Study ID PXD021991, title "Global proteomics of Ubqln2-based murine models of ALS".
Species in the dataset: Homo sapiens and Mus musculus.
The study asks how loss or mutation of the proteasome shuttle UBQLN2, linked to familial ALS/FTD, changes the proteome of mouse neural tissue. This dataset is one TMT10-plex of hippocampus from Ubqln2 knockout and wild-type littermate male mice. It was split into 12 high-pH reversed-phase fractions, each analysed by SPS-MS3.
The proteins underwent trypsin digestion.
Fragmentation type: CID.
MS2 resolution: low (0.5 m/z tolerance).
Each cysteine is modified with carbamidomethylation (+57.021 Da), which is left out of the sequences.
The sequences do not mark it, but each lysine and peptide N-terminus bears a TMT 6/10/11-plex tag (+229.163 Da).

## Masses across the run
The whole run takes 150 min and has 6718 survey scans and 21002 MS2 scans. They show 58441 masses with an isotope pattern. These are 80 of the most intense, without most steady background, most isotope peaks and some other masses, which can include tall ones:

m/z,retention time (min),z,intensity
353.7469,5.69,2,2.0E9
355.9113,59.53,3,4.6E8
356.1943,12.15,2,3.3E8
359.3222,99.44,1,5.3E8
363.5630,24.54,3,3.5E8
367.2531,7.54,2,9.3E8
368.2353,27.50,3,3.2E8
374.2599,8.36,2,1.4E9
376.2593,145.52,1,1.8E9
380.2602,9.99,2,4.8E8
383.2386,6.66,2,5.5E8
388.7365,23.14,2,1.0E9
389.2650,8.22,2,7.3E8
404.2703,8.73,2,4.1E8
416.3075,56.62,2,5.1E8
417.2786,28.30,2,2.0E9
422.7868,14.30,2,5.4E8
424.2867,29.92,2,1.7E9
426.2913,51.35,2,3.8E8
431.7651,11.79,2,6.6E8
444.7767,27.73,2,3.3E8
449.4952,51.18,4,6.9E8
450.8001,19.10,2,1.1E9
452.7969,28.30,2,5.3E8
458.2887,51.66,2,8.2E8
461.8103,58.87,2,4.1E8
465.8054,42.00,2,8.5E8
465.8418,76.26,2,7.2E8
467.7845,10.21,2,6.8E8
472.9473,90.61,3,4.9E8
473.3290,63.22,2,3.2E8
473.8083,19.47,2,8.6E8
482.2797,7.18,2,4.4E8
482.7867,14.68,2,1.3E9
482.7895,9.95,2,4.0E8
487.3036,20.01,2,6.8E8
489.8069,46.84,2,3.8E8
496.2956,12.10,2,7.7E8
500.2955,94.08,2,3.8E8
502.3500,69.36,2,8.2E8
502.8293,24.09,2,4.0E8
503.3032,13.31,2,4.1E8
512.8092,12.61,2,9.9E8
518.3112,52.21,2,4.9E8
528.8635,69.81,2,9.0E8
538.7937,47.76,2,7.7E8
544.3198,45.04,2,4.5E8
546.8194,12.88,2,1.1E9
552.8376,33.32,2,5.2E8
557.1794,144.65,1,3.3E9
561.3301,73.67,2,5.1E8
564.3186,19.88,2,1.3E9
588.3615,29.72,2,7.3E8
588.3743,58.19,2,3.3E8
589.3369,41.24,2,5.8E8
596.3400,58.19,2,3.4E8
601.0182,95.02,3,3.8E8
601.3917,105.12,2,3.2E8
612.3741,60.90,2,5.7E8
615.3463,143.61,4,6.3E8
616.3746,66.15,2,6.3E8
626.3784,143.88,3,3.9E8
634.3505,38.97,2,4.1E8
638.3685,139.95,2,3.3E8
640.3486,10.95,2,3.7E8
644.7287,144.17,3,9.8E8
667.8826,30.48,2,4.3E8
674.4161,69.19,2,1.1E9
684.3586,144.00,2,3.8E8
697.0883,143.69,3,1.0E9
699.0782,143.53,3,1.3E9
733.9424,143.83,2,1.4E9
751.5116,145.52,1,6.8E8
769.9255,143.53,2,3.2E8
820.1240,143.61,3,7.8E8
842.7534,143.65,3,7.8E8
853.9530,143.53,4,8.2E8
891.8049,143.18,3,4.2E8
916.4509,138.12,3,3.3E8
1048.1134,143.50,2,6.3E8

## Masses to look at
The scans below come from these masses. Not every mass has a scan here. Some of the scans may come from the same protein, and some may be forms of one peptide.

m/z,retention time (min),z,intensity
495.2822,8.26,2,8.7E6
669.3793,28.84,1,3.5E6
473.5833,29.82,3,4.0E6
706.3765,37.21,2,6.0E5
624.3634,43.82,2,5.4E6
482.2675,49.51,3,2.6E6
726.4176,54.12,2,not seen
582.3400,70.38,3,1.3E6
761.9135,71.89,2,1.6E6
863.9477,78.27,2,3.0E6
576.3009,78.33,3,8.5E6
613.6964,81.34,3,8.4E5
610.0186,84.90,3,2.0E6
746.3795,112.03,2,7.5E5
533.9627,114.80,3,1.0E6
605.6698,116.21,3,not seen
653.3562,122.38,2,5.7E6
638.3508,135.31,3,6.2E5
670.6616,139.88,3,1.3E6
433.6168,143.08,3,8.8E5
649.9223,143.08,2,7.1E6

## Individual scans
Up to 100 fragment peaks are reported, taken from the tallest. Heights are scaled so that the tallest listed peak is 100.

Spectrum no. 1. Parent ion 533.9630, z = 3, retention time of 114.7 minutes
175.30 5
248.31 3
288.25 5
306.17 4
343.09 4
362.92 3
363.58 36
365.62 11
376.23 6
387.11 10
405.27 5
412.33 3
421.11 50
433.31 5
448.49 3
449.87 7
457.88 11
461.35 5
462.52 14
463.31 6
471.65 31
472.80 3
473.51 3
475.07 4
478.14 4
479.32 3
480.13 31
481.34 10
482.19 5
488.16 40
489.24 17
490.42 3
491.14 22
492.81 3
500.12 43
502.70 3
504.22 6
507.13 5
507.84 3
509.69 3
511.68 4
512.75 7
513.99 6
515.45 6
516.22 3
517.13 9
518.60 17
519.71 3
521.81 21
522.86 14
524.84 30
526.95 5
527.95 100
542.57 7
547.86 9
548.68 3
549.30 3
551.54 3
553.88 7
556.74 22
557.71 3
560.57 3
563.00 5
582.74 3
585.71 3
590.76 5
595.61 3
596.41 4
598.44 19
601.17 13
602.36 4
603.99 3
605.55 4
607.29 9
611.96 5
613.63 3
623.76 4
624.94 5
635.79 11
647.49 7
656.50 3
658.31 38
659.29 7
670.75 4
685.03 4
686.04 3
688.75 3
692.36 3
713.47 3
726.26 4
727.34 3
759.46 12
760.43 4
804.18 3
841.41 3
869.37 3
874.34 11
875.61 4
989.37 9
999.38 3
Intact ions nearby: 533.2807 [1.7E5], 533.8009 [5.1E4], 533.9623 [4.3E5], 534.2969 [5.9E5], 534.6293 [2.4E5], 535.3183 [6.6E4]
Possible peptides:
- IHMDDTGLTVLR - near certain
Protein: Protein unc-13 homolog A (Unc13a, Q4KUS2)
Annotated peaks: [(343.09, "b_1"), (363.58, "b_4²⁺"), (387.11, "y_3"), (421.11, "b_5²⁺"), (462.52, "b_6-H2O²⁺"), (471.65, "b_6²⁺"), (480.13, "b_2"), (488.16, "y_4"), (489.24, "y_4 M+1"), (491.14, "b_7-H2O²⁺"), (500.12, "b_7²⁺"), (527.95, "precursor-H2O³⁺"), (547.86, "b_8-H2O²⁺"), (556.74, "b_8²⁺"), (598.44, "b_9-H2O²⁺"), (601.17, "y_5"), (602.36, "y_5 M+1"), (607.29, "b_9²⁺"), (658.31, "y_6"), (659.29, "y_6 M+1"), (726.26, "b_4"), (759.46, "y_7"), (760.43, "y_7 M+1"), (874.34, "y_8"), (989.37, "y_9"), (999.38, "b_7")]

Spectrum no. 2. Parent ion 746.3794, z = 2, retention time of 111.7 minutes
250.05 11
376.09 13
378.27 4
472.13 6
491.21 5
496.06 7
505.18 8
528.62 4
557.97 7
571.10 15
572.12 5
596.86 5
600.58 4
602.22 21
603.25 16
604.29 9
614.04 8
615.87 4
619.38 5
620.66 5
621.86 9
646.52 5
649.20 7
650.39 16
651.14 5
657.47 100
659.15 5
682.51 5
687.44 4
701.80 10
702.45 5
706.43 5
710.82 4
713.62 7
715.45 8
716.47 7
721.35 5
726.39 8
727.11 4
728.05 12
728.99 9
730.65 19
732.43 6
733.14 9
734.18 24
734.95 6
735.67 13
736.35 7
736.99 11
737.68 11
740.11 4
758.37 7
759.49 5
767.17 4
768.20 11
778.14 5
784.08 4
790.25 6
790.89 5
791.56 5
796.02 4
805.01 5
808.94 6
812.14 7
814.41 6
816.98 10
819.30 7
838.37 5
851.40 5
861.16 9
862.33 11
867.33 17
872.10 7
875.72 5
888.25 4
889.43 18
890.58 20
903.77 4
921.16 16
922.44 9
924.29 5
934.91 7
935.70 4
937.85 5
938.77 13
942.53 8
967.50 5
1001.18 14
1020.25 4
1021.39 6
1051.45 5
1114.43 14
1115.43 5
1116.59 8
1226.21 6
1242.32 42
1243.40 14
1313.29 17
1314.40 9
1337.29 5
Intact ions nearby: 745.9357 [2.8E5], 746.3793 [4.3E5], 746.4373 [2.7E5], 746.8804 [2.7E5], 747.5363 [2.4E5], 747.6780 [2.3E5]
Possible peptides:
- LEVMGNQLQAC - near certain
Protein: Sarcolemmal membrane-associated protein (Slmap, Q3URD3)
Annotated peaks: [(250.05, "y_2"), (472.13, "b_2"), (571.10, "b_3"), (572.12, "b_3 M+1"), (733.14, "y_6"), (736.99, "precursor-H2O²⁺"), (790.25, "y_7"), (921.16, "y_8"), (1001.18, "b_7"), (1020.25, "y_9"), (1114.43, "b_8"), (1115.43, "b_8 M+1"), (1242.32, "b_9"), (1243.40, "b_9 M+1"), (1313.29, "b_10"), (1314.40, "b_10 M+1")]

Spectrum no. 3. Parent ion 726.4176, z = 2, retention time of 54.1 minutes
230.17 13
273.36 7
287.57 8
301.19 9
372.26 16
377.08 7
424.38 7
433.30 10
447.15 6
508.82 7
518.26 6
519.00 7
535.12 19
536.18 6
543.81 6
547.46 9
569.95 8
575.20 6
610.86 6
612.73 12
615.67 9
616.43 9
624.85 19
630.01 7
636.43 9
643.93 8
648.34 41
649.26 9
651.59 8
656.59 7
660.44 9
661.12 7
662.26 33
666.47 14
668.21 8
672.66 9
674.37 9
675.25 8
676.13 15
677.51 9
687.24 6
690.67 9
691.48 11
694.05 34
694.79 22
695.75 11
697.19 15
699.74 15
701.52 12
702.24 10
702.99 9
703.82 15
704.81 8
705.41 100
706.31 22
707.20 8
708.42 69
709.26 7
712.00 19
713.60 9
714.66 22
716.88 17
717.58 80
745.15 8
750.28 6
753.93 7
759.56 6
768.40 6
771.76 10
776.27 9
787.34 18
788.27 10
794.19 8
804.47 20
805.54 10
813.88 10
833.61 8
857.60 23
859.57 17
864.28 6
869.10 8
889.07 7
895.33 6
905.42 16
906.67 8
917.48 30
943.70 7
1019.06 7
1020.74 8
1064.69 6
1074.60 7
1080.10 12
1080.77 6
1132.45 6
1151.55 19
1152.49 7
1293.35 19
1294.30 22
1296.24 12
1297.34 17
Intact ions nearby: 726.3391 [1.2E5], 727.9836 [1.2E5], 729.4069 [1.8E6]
Possible peptides:
- AAYLQENGK - near certain
Protein: Annexin A1 (Anxa1, P10107)
Annotated peaks: [(301.19, "b_1"), (372.26, "b_2"), (433.30, "y_2"), (518.26, "b_3-NH3"), (535.12, "b_3"), (536.18, "b_3 M+1"), (648.34, "b_4"), (649.26, "b_4 M+1"), (717.58, "precursor-H2O²⁺"), (776.27, "b_5"), (787.34, "y_5-NH3"), (788.27, "y_5-NH3 M+1"), (804.47, "y_5"), (805.54, "y_5 M+1"), (905.42, "b_6"), (917.48, "y_6"), (1151.55, "y_8"), (1152.49, "y_8 M+1")]

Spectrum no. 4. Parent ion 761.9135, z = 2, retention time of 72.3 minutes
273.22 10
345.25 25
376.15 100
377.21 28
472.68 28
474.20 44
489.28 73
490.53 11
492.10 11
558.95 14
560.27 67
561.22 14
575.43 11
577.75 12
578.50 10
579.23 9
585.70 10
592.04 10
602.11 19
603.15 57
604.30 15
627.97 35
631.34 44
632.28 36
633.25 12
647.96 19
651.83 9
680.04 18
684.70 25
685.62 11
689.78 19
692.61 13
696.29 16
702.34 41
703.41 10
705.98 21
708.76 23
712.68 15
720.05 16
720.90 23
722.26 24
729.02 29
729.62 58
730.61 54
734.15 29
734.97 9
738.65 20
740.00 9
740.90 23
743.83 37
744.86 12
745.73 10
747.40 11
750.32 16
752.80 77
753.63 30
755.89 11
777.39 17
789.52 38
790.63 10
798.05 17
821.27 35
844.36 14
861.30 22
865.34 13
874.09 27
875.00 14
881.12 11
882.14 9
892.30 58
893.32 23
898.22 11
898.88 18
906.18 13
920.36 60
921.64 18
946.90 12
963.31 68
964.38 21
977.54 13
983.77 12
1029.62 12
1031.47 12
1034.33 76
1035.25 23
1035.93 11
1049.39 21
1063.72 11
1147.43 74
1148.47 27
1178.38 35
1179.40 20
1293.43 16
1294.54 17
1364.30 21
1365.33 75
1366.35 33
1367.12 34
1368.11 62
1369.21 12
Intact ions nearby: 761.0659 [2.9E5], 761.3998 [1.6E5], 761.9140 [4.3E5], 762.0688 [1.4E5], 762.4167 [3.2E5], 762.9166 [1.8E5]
Possible peptides:
- DEEMSAAAIK - near certain
Protein: Rho-associated protein kinase 2 (Rock2, P70336)
Annotated peaks: [(376.15, "y_1"), (377.21, "y_1 M+1"), (474.20, "b_2"), (489.28, "y_2"), (560.27, "y_3"), (561.22, "y_3 M+1"), (603.15, "b_3"), (604.30, "b_3 M+1"), (631.34, "y_4"), (702.34, "y_5"), (703.41, "y_5 M+1"), (734.15, "b_4"), (734.97, "b_4 M+1"), (752.80, "precursor-H2O²⁺"), (789.52, "y_6"), (790.63, "y_6 M+1"), (821.27, "b_5"), (892.30, "b_6"), (893.32, "b_6 M+1"), (920.36, "y_7"), (963.31, "b_7"), (964.38, "b_7 M+1"), (1031.47, "y_8-H2O"), (1034.33, "b_8"), (1035.25, "b_8 M+1"), (1049.39, "y_8"), (1147.43, "b_9"), (1148.47, "b_9 M+1"), (1178.38, "y_9"), (1179.40, "y_9 M+1")]

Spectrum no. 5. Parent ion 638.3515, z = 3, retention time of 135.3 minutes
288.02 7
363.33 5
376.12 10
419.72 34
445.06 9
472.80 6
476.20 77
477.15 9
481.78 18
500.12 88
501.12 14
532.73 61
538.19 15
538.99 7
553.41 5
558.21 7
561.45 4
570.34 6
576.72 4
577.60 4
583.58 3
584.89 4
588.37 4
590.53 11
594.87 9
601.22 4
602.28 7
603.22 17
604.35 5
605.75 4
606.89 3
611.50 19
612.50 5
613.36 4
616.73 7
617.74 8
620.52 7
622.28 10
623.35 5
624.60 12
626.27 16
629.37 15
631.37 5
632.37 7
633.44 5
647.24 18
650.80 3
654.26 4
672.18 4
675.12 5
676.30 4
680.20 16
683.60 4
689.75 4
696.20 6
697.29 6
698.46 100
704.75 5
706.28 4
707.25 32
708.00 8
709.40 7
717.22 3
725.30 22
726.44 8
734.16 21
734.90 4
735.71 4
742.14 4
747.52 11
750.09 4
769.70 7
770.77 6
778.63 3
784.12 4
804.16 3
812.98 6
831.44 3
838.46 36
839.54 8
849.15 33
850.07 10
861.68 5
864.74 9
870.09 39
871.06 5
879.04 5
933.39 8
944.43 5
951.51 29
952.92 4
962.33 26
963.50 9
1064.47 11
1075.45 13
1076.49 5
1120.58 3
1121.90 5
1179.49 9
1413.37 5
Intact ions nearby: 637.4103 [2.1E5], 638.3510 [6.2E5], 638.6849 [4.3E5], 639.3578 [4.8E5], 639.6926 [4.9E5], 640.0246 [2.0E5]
Possible peptides:
- GGPGGGLIIIDSM[+15.9949]PDIR - near certain
Protein: Protein unc-13 homolog A (Unc13a, Q4KUS2)
Annotated peaks: [(288.02, "y_2"), (419.72, "b_8²⁺"), (476.20, "b_9²⁺"), (481.78, "y_8²⁺"), (500.12, "y_4"), (501.12, "y_4 M+1"), (532.73, "b_10²⁺"), (538.19, "y_9²⁺"), (590.53, "b_11²⁺"), (594.87, "y_10²⁺"), (647.24, "y_5"), (680.20, "y_12²⁺"), (698.46, "b_13-H2O²⁺"), (707.25, "b_13²⁺ or b_7-H2O"), (717.22, "y_6-NH3"), (725.30, "b_7"), (726.44, "b_7 M+1"), (734.16, "y_6"), (838.46, "b_8"), (839.54, "b_8 M+1"), (849.15, "y_7"), (850.07, "y_7 M+1"), (870.09, "b_16²⁺"), (951.51, "b_9"), (962.33, "y_8"), (963.50, "y_8 M+1"), (1064.47, "b_10"), (1075.45, "y_9"), (1076.49, "y_9 M+1"), (1179.49, "b_11")]

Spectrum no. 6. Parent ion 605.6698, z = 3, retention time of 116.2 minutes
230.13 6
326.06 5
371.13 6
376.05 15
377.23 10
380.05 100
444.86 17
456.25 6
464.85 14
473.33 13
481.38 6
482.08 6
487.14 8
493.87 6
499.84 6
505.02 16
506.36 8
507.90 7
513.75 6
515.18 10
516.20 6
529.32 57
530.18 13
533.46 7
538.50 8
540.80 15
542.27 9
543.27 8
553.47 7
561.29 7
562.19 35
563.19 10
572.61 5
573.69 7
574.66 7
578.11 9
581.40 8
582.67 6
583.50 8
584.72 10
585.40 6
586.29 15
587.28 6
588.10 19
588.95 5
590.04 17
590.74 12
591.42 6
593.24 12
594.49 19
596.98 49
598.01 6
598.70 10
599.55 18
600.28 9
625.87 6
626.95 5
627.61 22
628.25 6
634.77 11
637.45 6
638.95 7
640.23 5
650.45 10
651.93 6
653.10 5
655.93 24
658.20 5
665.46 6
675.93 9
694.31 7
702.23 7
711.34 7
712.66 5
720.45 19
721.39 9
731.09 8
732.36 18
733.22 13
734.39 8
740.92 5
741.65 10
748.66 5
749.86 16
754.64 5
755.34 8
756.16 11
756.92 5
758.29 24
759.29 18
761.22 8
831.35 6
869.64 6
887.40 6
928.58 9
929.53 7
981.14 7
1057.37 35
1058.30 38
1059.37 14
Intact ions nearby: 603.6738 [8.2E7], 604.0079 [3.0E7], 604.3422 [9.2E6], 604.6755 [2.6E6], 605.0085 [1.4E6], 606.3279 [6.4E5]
Possible peptides:
- EPEFPVEPVGEK - near certain
Protein: Rho-associated protein kinase 2 (Rock2, P70336)
Annotated peaks: [(376.05, "y_1"), (380.05, "y_5²⁺"), (464.85, "b_6²⁺"), (487.14, "y_2-H2O"), (493.87, "y_7²⁺"), (505.02, "y_2"), (529.32, "b_7²⁺"), (542.27, "y_8²⁺"), (562.19, "y_3"), (563.19, "y_3 M+1"), (578.11, "b_8²⁺"), (599.55, "precursor-H2O³⁺"), (655.93, "b_10²⁺"), (732.36, "b_4"), (758.29, "y_5"), (887.40, "y_6"), (1057.37, "b_7")]

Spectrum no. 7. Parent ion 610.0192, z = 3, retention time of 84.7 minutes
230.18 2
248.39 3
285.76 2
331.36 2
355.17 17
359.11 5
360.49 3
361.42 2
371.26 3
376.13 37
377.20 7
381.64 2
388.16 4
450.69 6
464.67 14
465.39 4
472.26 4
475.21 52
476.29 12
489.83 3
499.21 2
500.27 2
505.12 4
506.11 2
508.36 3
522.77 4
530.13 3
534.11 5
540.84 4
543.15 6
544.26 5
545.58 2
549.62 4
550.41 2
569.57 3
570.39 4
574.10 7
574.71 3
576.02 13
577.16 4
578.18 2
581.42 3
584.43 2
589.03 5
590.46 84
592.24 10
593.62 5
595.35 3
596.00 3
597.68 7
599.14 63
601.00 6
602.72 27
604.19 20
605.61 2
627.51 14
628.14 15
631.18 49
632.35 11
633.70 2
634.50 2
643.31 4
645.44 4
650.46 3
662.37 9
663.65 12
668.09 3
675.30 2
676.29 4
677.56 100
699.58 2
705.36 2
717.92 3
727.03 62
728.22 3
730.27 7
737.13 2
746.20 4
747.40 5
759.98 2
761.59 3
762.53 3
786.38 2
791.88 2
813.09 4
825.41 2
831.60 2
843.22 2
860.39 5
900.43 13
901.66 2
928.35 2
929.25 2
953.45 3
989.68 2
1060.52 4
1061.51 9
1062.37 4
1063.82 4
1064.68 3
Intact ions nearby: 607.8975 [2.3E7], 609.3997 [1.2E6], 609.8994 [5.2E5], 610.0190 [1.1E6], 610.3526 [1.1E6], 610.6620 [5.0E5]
Possible peptides:
- SAPPCASPTVGVVK - near certain
Protein: C2 domain-containing protein 5 (C2cd5, Q7TPS5)
Annotated peaks: [(376.13, "y_1"), (377.20, "y_1 M+1"), (388.16, "b_2"), (464.67, "y_7²⁺"), (475.21, "y_2"), (476.29, "y_2 M+1"), (590.46, "b_10-H2O²⁺"), (599.14, "b_10²⁺"), (604.19, "precursor-H2O³⁺"), (628.14, "b_11²⁺"), (631.18, "y_4"), (632.35, "y_4 M+1"), (663.65, "y_11-H2O²⁺ or y_11-NH3²⁺"), (677.56, "b_12²⁺"), (727.03, "b_13²⁺"), (730.27, "y_5"), (900.43, "b_7"), (928.35, "y_7")]

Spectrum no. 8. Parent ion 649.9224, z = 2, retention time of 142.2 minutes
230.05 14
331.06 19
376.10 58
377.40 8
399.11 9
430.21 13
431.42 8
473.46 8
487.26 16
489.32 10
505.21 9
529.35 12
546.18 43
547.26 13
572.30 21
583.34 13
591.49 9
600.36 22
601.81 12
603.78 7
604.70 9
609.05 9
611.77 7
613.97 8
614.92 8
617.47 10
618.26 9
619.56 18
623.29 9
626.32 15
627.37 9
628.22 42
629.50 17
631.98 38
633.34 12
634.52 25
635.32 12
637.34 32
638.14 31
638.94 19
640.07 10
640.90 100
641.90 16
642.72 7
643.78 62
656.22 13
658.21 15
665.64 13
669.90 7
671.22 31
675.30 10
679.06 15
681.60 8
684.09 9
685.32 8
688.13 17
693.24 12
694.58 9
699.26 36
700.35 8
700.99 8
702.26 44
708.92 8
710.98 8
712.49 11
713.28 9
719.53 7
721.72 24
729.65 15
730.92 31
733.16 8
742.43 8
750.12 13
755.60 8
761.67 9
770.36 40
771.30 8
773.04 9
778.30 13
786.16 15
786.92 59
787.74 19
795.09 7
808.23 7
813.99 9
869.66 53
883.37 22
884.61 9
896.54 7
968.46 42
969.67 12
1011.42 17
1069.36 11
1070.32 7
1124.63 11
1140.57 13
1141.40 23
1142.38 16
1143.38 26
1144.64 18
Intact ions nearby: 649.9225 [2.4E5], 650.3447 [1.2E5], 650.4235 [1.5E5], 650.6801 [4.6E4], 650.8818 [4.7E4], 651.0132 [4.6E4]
Possible peptides:
- TVGLAVLQLR - near certain
Protein: Protein unc-13 homolog A (Unc13a, Q4KUS2)
Annotated peaks: [(331.06, "b_1"), (399.11, "y_3-NH3"), (430.21, "b_2"), (487.26, "b_3"), (572.30, "a_4"), (600.36, "b_4"), (628.22, "y_5"), (640.90, "precursor-H2O²⁺"), (671.22, "b_5"), (699.26, "y_6"), (700.35, "y_6 M+1"), (742.43, "a_6"), (770.36, "b_6"), (771.30, "b_6 M+1"), (883.37, "b_7"), (968.46, "y_9"), (1011.42, "b_8"), (1124.63, "b_9")]

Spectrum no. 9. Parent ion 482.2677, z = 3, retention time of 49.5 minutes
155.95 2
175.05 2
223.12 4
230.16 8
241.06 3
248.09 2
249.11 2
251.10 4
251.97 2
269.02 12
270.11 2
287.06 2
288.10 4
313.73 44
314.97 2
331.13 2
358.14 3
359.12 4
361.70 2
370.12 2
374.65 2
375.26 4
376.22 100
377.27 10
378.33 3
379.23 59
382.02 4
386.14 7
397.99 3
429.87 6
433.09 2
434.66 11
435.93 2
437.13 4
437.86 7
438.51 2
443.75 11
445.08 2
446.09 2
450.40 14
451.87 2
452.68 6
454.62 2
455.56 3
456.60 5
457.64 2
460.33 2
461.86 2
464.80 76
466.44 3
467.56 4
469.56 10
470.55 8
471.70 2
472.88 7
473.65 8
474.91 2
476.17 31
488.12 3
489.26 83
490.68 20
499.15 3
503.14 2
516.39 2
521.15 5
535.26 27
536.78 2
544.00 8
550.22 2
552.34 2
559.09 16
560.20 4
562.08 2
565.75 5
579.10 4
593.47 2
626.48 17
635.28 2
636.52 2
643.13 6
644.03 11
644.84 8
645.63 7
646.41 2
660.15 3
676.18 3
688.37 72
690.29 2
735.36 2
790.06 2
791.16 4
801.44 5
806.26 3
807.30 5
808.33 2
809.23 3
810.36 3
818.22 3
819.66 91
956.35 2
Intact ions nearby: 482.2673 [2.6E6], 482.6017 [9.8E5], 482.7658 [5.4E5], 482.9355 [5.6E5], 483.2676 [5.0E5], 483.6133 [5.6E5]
Possible peptides:
- EAEEMHIK - near certain
Protein: Amyloid protein-binding protein 2 (Appbp2, Q9DAX9)
Annotated peaks: [(313.73, "y_3²⁺"), (359.12, "b_1"), (376.22, "y_1"), (377.27, "y_1 M+1"), (379.23, "y_4²⁺"), (434.66, "y_5-H2O²⁺"), (443.75, "y_5²⁺"), (469.56, "b_6-H2O²⁺"), (476.17, "precursor-H2O³⁺"), (489.26, "y_2"), (535.26, "b_7²⁺"), (559.09, "b_3"), (560.20, "b_3 M+1"), (626.48, "y_3"), (688.37, "b_4")]

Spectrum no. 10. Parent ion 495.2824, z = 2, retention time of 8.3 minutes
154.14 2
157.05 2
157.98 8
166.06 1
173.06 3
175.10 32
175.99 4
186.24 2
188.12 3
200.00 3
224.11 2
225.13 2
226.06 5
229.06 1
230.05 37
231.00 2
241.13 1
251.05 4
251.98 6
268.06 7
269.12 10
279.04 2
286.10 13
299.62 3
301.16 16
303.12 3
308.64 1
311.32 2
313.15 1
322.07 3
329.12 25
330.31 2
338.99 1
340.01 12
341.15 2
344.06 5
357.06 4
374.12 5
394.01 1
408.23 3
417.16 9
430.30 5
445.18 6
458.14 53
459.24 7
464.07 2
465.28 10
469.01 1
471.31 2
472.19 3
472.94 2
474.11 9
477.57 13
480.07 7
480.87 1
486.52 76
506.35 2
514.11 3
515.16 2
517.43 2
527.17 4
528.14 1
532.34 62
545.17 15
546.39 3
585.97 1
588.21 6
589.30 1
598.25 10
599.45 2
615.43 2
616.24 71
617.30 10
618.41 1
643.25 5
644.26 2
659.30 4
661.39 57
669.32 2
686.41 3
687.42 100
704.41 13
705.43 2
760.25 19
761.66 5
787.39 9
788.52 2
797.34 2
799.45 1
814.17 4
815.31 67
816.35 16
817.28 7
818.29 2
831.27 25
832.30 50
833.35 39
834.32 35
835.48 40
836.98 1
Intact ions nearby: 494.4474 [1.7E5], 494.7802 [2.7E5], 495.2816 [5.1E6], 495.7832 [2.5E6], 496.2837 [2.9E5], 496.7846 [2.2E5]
Possible peptides:
- VESAAQR - very likely
Protein: Rap1 GTPase-activating protein 1 (Rap1gap, A2ALS5)
Annotated peaks: [(157.98, "y_1-NH3"), (175.10, "y_1"), (286.10, "y_2-NH3"), (301.16, "a_1"), (303.12, "y_2"), (329.12, "b_1"), (357.06, "y_3-NH3"), (374.12, "y_3"), (445.18, "y_4"), (458.14, "b_2"), (459.24, "b_2 M+1"), (486.52, "precursor-H2O²⁺"), (514.11, "y_5-H2O"), (527.17, "b_3-H2O"), (528.14, "b_3-H2O M+1"), (532.34, "y_5"), (545.17, "b_3"), (588.21, "a_4"), (598.25, "b_4-H2O"), (616.24, "b_4"), (617.30, "b_4 M+1"), (643.25, "y_6-H2O"), (644.26, "y_6-H2O M+1"), (659.30, "a_5"), (661.39, "y_6"), (669.32, "b_5-H2O"), (687.42, "b_5"), (787.39, "a_6"), (815.31, "b_6"), (816.35, "b_6 M+1")]

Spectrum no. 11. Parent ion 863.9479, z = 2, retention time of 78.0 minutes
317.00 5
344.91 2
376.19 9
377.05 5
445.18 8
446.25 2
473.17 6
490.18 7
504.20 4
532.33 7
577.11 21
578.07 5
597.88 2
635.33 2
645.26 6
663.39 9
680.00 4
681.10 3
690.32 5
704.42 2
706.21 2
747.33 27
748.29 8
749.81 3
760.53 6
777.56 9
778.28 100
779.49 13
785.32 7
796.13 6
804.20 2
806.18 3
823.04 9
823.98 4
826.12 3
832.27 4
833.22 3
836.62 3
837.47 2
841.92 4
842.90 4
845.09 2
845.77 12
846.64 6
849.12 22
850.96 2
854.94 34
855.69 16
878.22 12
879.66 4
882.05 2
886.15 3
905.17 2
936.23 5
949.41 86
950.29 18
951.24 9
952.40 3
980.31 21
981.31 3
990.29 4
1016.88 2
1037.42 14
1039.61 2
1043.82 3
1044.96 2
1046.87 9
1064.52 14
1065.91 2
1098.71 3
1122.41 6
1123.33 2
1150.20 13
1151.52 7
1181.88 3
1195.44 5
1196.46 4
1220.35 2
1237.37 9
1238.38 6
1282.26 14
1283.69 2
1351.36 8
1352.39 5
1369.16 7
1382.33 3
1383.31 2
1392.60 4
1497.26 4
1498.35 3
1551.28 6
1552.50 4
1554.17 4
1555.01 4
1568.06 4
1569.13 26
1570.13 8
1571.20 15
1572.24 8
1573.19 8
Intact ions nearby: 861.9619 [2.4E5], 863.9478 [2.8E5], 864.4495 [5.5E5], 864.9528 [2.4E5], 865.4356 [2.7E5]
Possible peptides:
- SQSMDAMGLSNK - near certain
Protein: Rap1 GTPase-activating protein 1 (Rap1gap, A2ALS5)
Annotated peaks: [(317.00, "b_1"), (376.19, "y_1"), (445.18, "b_2"), (446.25, "b_2 M+1"), (473.17, "y_2-NH3"), (490.18, "y_2"), (504.20, "a_3"), (532.33, "b_3"), (577.11, "y_3"), (578.07, "y_3 M+1"), (635.33, "a_4"), (645.26, "b_4-H2O"), (663.39, "b_4"), (690.32, "y_4"), (747.33, "y_5"), (748.29, "y_5 M+1"), (778.28, "b_5"), (832.27, "b_6-NH3"), (849.12, "b_6"), (854.94, "precursor-H2O²⁺"), (878.22, "y_6"), (949.41, "y_7"), (950.29, "y_7 M+1"), (980.31, "b_7"), (981.31, "b_7 M+1"), (1037.42, "b_8"), (1064.52, "y_8"), (1150.20, "b_9"), (1195.44, "y_9"), (1196.46, "y_9 M+1"), (1220.35, "b_10-NH3"), (1237.37, "b_10"), (1238.38, "b_10 M+1"), (1282.26, "y_10"), (1351.36, "b_11"), (1352.39, "b_11 M+1"), (1392.60, "y_11-H2O")]

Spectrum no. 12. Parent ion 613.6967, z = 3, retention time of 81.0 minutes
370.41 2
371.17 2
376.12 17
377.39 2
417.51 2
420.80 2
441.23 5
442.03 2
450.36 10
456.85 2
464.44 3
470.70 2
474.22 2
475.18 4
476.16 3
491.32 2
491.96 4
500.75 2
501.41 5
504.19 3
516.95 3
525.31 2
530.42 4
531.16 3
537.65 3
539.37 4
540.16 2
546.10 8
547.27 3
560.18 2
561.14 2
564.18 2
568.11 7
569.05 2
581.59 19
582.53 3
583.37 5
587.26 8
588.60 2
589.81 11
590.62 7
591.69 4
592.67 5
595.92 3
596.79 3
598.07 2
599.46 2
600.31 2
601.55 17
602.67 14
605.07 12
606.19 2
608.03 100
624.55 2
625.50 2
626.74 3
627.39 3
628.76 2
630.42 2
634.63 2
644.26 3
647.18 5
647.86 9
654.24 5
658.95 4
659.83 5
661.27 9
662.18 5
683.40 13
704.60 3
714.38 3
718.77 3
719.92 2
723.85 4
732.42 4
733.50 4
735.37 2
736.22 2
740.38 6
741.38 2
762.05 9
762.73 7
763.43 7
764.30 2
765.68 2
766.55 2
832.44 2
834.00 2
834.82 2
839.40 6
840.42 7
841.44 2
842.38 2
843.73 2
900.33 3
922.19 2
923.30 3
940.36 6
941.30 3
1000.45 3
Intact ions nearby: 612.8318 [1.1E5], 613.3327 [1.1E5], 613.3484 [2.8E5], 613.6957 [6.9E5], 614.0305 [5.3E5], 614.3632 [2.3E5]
Possible peptides:
- SPNVLVTHTDAVK - near certain
Protein: Mitogen-activated protein kinase kinase kinase 13 (Map3k13, Q1HKZ5)
Annotated peaks: [(376.12, "y_1"), (450.36, "y_6²⁺"), (475.18, "y_2"), (546.10, "y_3"), (547.27, "y_3 M+1"), (589.81, "b_9²⁺"), (661.27, "y_4"), (740.38, "b_5"), (741.38, "b_5 M+1"), (762.05, "y_12²⁺"), (839.40, "b_6"), (940.36, "b_7"), (941.30, "b_7 M+1"), (1000.45, "y_7")]

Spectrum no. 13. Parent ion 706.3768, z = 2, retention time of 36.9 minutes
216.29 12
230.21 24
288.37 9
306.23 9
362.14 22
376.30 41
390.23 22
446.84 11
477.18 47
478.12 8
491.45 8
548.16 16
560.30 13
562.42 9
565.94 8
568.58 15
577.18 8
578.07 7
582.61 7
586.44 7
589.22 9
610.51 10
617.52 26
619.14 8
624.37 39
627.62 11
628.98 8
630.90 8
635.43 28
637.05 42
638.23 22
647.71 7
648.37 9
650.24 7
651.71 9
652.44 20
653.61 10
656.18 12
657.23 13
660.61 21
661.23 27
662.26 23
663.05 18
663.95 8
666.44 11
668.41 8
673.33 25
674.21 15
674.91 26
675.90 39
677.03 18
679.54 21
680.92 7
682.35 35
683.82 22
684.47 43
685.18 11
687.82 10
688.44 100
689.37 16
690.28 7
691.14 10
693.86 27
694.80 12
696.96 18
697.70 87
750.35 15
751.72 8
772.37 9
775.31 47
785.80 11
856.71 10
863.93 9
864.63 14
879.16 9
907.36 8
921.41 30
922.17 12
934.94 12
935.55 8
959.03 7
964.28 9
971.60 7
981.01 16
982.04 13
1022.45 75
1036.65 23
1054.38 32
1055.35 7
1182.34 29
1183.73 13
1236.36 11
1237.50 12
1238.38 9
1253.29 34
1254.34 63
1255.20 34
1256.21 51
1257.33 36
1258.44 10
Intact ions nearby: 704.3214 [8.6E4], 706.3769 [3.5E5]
Possible peptides:
- CTGNLCTK - near certain
Protein: Vacuolar protein sorting-associated protein 29 (Vps29, Q9QZ88)
Annotated peaks: [(362.14, "a_1"), (376.30, "y_1"), (390.23, "b_1"), (477.18, "y_2"), (478.12, "y_2 M+1"), (548.16, "b_3"), (697.70, "precursor-H2O²⁺"), (750.35, "y_4"), (775.31, "b_5"), (907.36, "a_6"), (921.41, "y_6"), (1022.45, "y_7")]

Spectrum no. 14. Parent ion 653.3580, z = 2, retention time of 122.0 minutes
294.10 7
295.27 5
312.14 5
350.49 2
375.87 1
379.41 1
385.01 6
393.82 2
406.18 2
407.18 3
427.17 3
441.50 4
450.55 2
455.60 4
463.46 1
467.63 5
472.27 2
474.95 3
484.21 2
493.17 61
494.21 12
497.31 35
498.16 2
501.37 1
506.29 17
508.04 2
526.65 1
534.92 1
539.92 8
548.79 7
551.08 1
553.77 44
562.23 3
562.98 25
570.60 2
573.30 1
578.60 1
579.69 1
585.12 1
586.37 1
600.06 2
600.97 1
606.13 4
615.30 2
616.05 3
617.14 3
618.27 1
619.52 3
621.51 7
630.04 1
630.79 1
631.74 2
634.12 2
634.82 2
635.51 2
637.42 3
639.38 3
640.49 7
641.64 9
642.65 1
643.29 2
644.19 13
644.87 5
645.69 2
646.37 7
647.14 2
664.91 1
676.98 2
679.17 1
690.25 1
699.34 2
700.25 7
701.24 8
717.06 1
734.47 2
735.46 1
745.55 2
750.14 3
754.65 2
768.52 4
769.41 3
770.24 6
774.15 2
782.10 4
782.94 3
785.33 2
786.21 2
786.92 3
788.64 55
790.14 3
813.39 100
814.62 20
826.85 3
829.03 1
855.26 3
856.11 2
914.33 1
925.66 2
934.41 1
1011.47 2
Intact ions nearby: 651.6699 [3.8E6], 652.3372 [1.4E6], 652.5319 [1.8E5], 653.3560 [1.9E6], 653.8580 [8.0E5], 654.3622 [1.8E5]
Possible peptides:
- GHEFIPTLY - very likely
Protein: Rho-associated protein kinase 2 (Rock2, P70336) (or a close relative)
Annotated peaks: [(406.18, "b_2-H2O"), (493.17, "y_4"), (494.21, "y_4 M+1"), (506.29, "b_7²⁺"), (562.98, "b_8²⁺"), (644.19, "precursor-H2O²⁺"), (700.25, "b_4"), (813.39, "b_5")]

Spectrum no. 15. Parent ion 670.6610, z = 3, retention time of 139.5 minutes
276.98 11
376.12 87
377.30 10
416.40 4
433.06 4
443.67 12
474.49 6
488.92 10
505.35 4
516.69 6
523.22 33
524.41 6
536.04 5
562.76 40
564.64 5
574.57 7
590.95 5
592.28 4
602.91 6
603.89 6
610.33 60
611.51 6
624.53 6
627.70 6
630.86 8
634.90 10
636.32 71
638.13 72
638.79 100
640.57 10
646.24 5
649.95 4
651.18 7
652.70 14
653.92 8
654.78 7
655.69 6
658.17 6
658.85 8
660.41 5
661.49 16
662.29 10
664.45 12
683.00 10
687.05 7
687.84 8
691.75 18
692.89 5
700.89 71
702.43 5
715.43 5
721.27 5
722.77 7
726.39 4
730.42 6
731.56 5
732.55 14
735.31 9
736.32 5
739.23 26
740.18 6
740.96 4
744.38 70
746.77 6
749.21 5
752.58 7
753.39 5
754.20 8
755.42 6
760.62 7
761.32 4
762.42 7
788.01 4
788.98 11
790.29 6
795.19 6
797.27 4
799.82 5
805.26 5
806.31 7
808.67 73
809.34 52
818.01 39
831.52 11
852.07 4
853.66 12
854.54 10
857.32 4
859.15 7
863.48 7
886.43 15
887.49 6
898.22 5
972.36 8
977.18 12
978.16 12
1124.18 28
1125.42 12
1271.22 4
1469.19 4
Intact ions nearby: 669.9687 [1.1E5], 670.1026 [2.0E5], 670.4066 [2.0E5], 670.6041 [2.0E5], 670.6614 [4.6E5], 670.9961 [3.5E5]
Possible peptides:
- MEN[+0.9840]GSGGGGFFESFK - very likely
Protein: Rap1 GTPase-activating protein 1 (Rap1gap, A2ALS5)
Annotated peaks: [(376.12, "y_1"), (377.30, "y_1 M+1"), (443.67, "y_5²⁺"), (488.92, "b_9²⁺"), (523.22, "y_2"), (524.41, "y_2 M+1"), (562.76, "b_10²⁺"), (592.28, "y_3-H2O"), (602.91, "y_9²⁺"), (610.33, "y_3"), (611.51, "y_3 M+1"), (636.32, "b_11²⁺"), (691.75, "b_12-H2O²⁺"), (700.89, "b_12²⁺"), (735.31, "b_13-H2O²⁺"), (739.23, "y_4"), (740.18, "y_4 M+1"), (744.38, "b_13²⁺"), (749.21, "b_5"), (806.31, "b_6"), (808.67, "b_14-H2O²⁺"), (818.01, "b_14²⁺"), (886.43, "y_5"), (887.49, "y_5 M+1"), (977.18, "b_9"), (1124.18, "b_10")]

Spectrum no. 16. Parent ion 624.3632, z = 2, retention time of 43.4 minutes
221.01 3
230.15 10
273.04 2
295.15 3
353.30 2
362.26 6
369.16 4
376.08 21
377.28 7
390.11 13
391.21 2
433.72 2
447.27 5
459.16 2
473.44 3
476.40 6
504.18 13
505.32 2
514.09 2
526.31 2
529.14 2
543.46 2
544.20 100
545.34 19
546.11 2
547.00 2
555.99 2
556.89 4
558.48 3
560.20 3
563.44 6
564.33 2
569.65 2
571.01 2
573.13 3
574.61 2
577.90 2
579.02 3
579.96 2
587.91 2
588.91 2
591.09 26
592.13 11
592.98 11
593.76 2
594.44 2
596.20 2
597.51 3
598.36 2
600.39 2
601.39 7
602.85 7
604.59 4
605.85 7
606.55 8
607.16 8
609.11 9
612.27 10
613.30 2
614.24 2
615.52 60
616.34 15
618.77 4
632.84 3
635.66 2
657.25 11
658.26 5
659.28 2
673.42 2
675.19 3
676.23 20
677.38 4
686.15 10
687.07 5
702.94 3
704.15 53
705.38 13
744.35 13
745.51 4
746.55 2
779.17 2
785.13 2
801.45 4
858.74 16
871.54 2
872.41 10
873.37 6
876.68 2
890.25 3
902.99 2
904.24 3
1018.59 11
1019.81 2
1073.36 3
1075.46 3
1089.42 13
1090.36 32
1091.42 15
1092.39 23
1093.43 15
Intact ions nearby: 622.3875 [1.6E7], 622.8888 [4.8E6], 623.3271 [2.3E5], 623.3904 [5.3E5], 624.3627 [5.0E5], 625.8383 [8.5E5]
Possible peptides:
- CNSLPAK - near certain
Protein: Vacuolar protein sorting-associated protein 29 (Vps29, Q9QZ88)
Annotated peaks: [(376.08, "y_1"), (390.11, "b_1"), (391.21, "b_1 M+1"), (447.27, "y_2"), (504.18, "b_2"), (505.32, "b_2 M+1"), (544.20, "y_3"), (545.34, "y_3 M+1"), (573.13, "b_3-H2O"), (591.09, "b_3"), (592.13, "b_3 M+1"), (615.52, "precursor-H2O²⁺"), (657.25, "y_4"), (658.26, "y_4 M+1"), (676.23, "a_4"), (686.15, "b_4-H2O"), (704.15, "b_4"), (744.35, "y_5"), (745.51, "y_5 M+1"), (801.45, "b_5"), (872.41, "b_6"), (873.37, "b_6 M+1")]

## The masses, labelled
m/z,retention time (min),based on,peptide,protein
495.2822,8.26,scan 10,VESAAQR,Rap1gap
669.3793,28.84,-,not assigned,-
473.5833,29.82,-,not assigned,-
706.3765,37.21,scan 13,CTGNLCTK,Vps29
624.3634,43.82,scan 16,CNSLPAK,Vps29
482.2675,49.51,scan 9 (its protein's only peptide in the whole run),EAEEMHIK,Appbp2 (rests on one peptide)
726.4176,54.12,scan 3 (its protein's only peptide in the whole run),AAYLQENGK,Anxa1 (rests on one peptide)
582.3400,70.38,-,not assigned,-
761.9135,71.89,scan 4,DEEMSAAAIK,Rock2
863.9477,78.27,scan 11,SQSMDAMGLSNK,Rap1gap
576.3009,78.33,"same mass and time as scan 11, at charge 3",SQSMDAMGLSNK,Rap1gap
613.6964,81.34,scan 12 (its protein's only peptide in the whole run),SPNVLVTHTDAVK,Map3k13 (rests on one peptide)
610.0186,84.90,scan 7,SAPPCASPTVGVVK,C2cd5
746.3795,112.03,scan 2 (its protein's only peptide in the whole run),LEVMGNQLQAC,Slmap (rests on one peptide)
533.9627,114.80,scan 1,IHMDDTGLTVLR,Unc13a
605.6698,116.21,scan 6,EPEFPVEPVGEK,Rock2
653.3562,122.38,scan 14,GHEFIPTLY,Rock2 (or a close relative)
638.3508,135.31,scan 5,GGPGGGLIIIDSM[+15.9949]PDIR,Unc13a
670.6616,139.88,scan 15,MEN[+0.9840]GSGGGGFFESFK,Rap1gap
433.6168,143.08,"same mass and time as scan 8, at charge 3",TVGLAVLQLR,Unc13a
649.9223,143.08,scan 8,TVGLAVLQLR,Unc13a

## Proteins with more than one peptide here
- Scans 1, 5 and 8: 3 peptides of Protein unc-13 homolog A (Unc13a, Q4KUS2). These scans cover residues 488-504, 1641-1650 and 1668-1679 of its 1712 residues.
- Scans 4, 6 and 14: 3 peptides of Rho-associated protein kinase 2 (Rock2, P70336). These scans cover residues 1008-1017, 1241-1252 and 1260-1268 of its 1388 residues. 1 of the peptides could also come from a close relative.
- Scans 10, 11 and 15: 3 peptides of Rap1 GTPase-activating protein 1 (Rap1gap, A2ALS5). These scans cover residues 418-432, 439-450 and 552-558 of its 663 residues.
- Scans 13 and 16: 2 peptides of Vacuolar protein sorting-associated protein 29 (Vps29, Q9QZ88). These scans cover residues 15-21 and 36-43 of its 182 residues.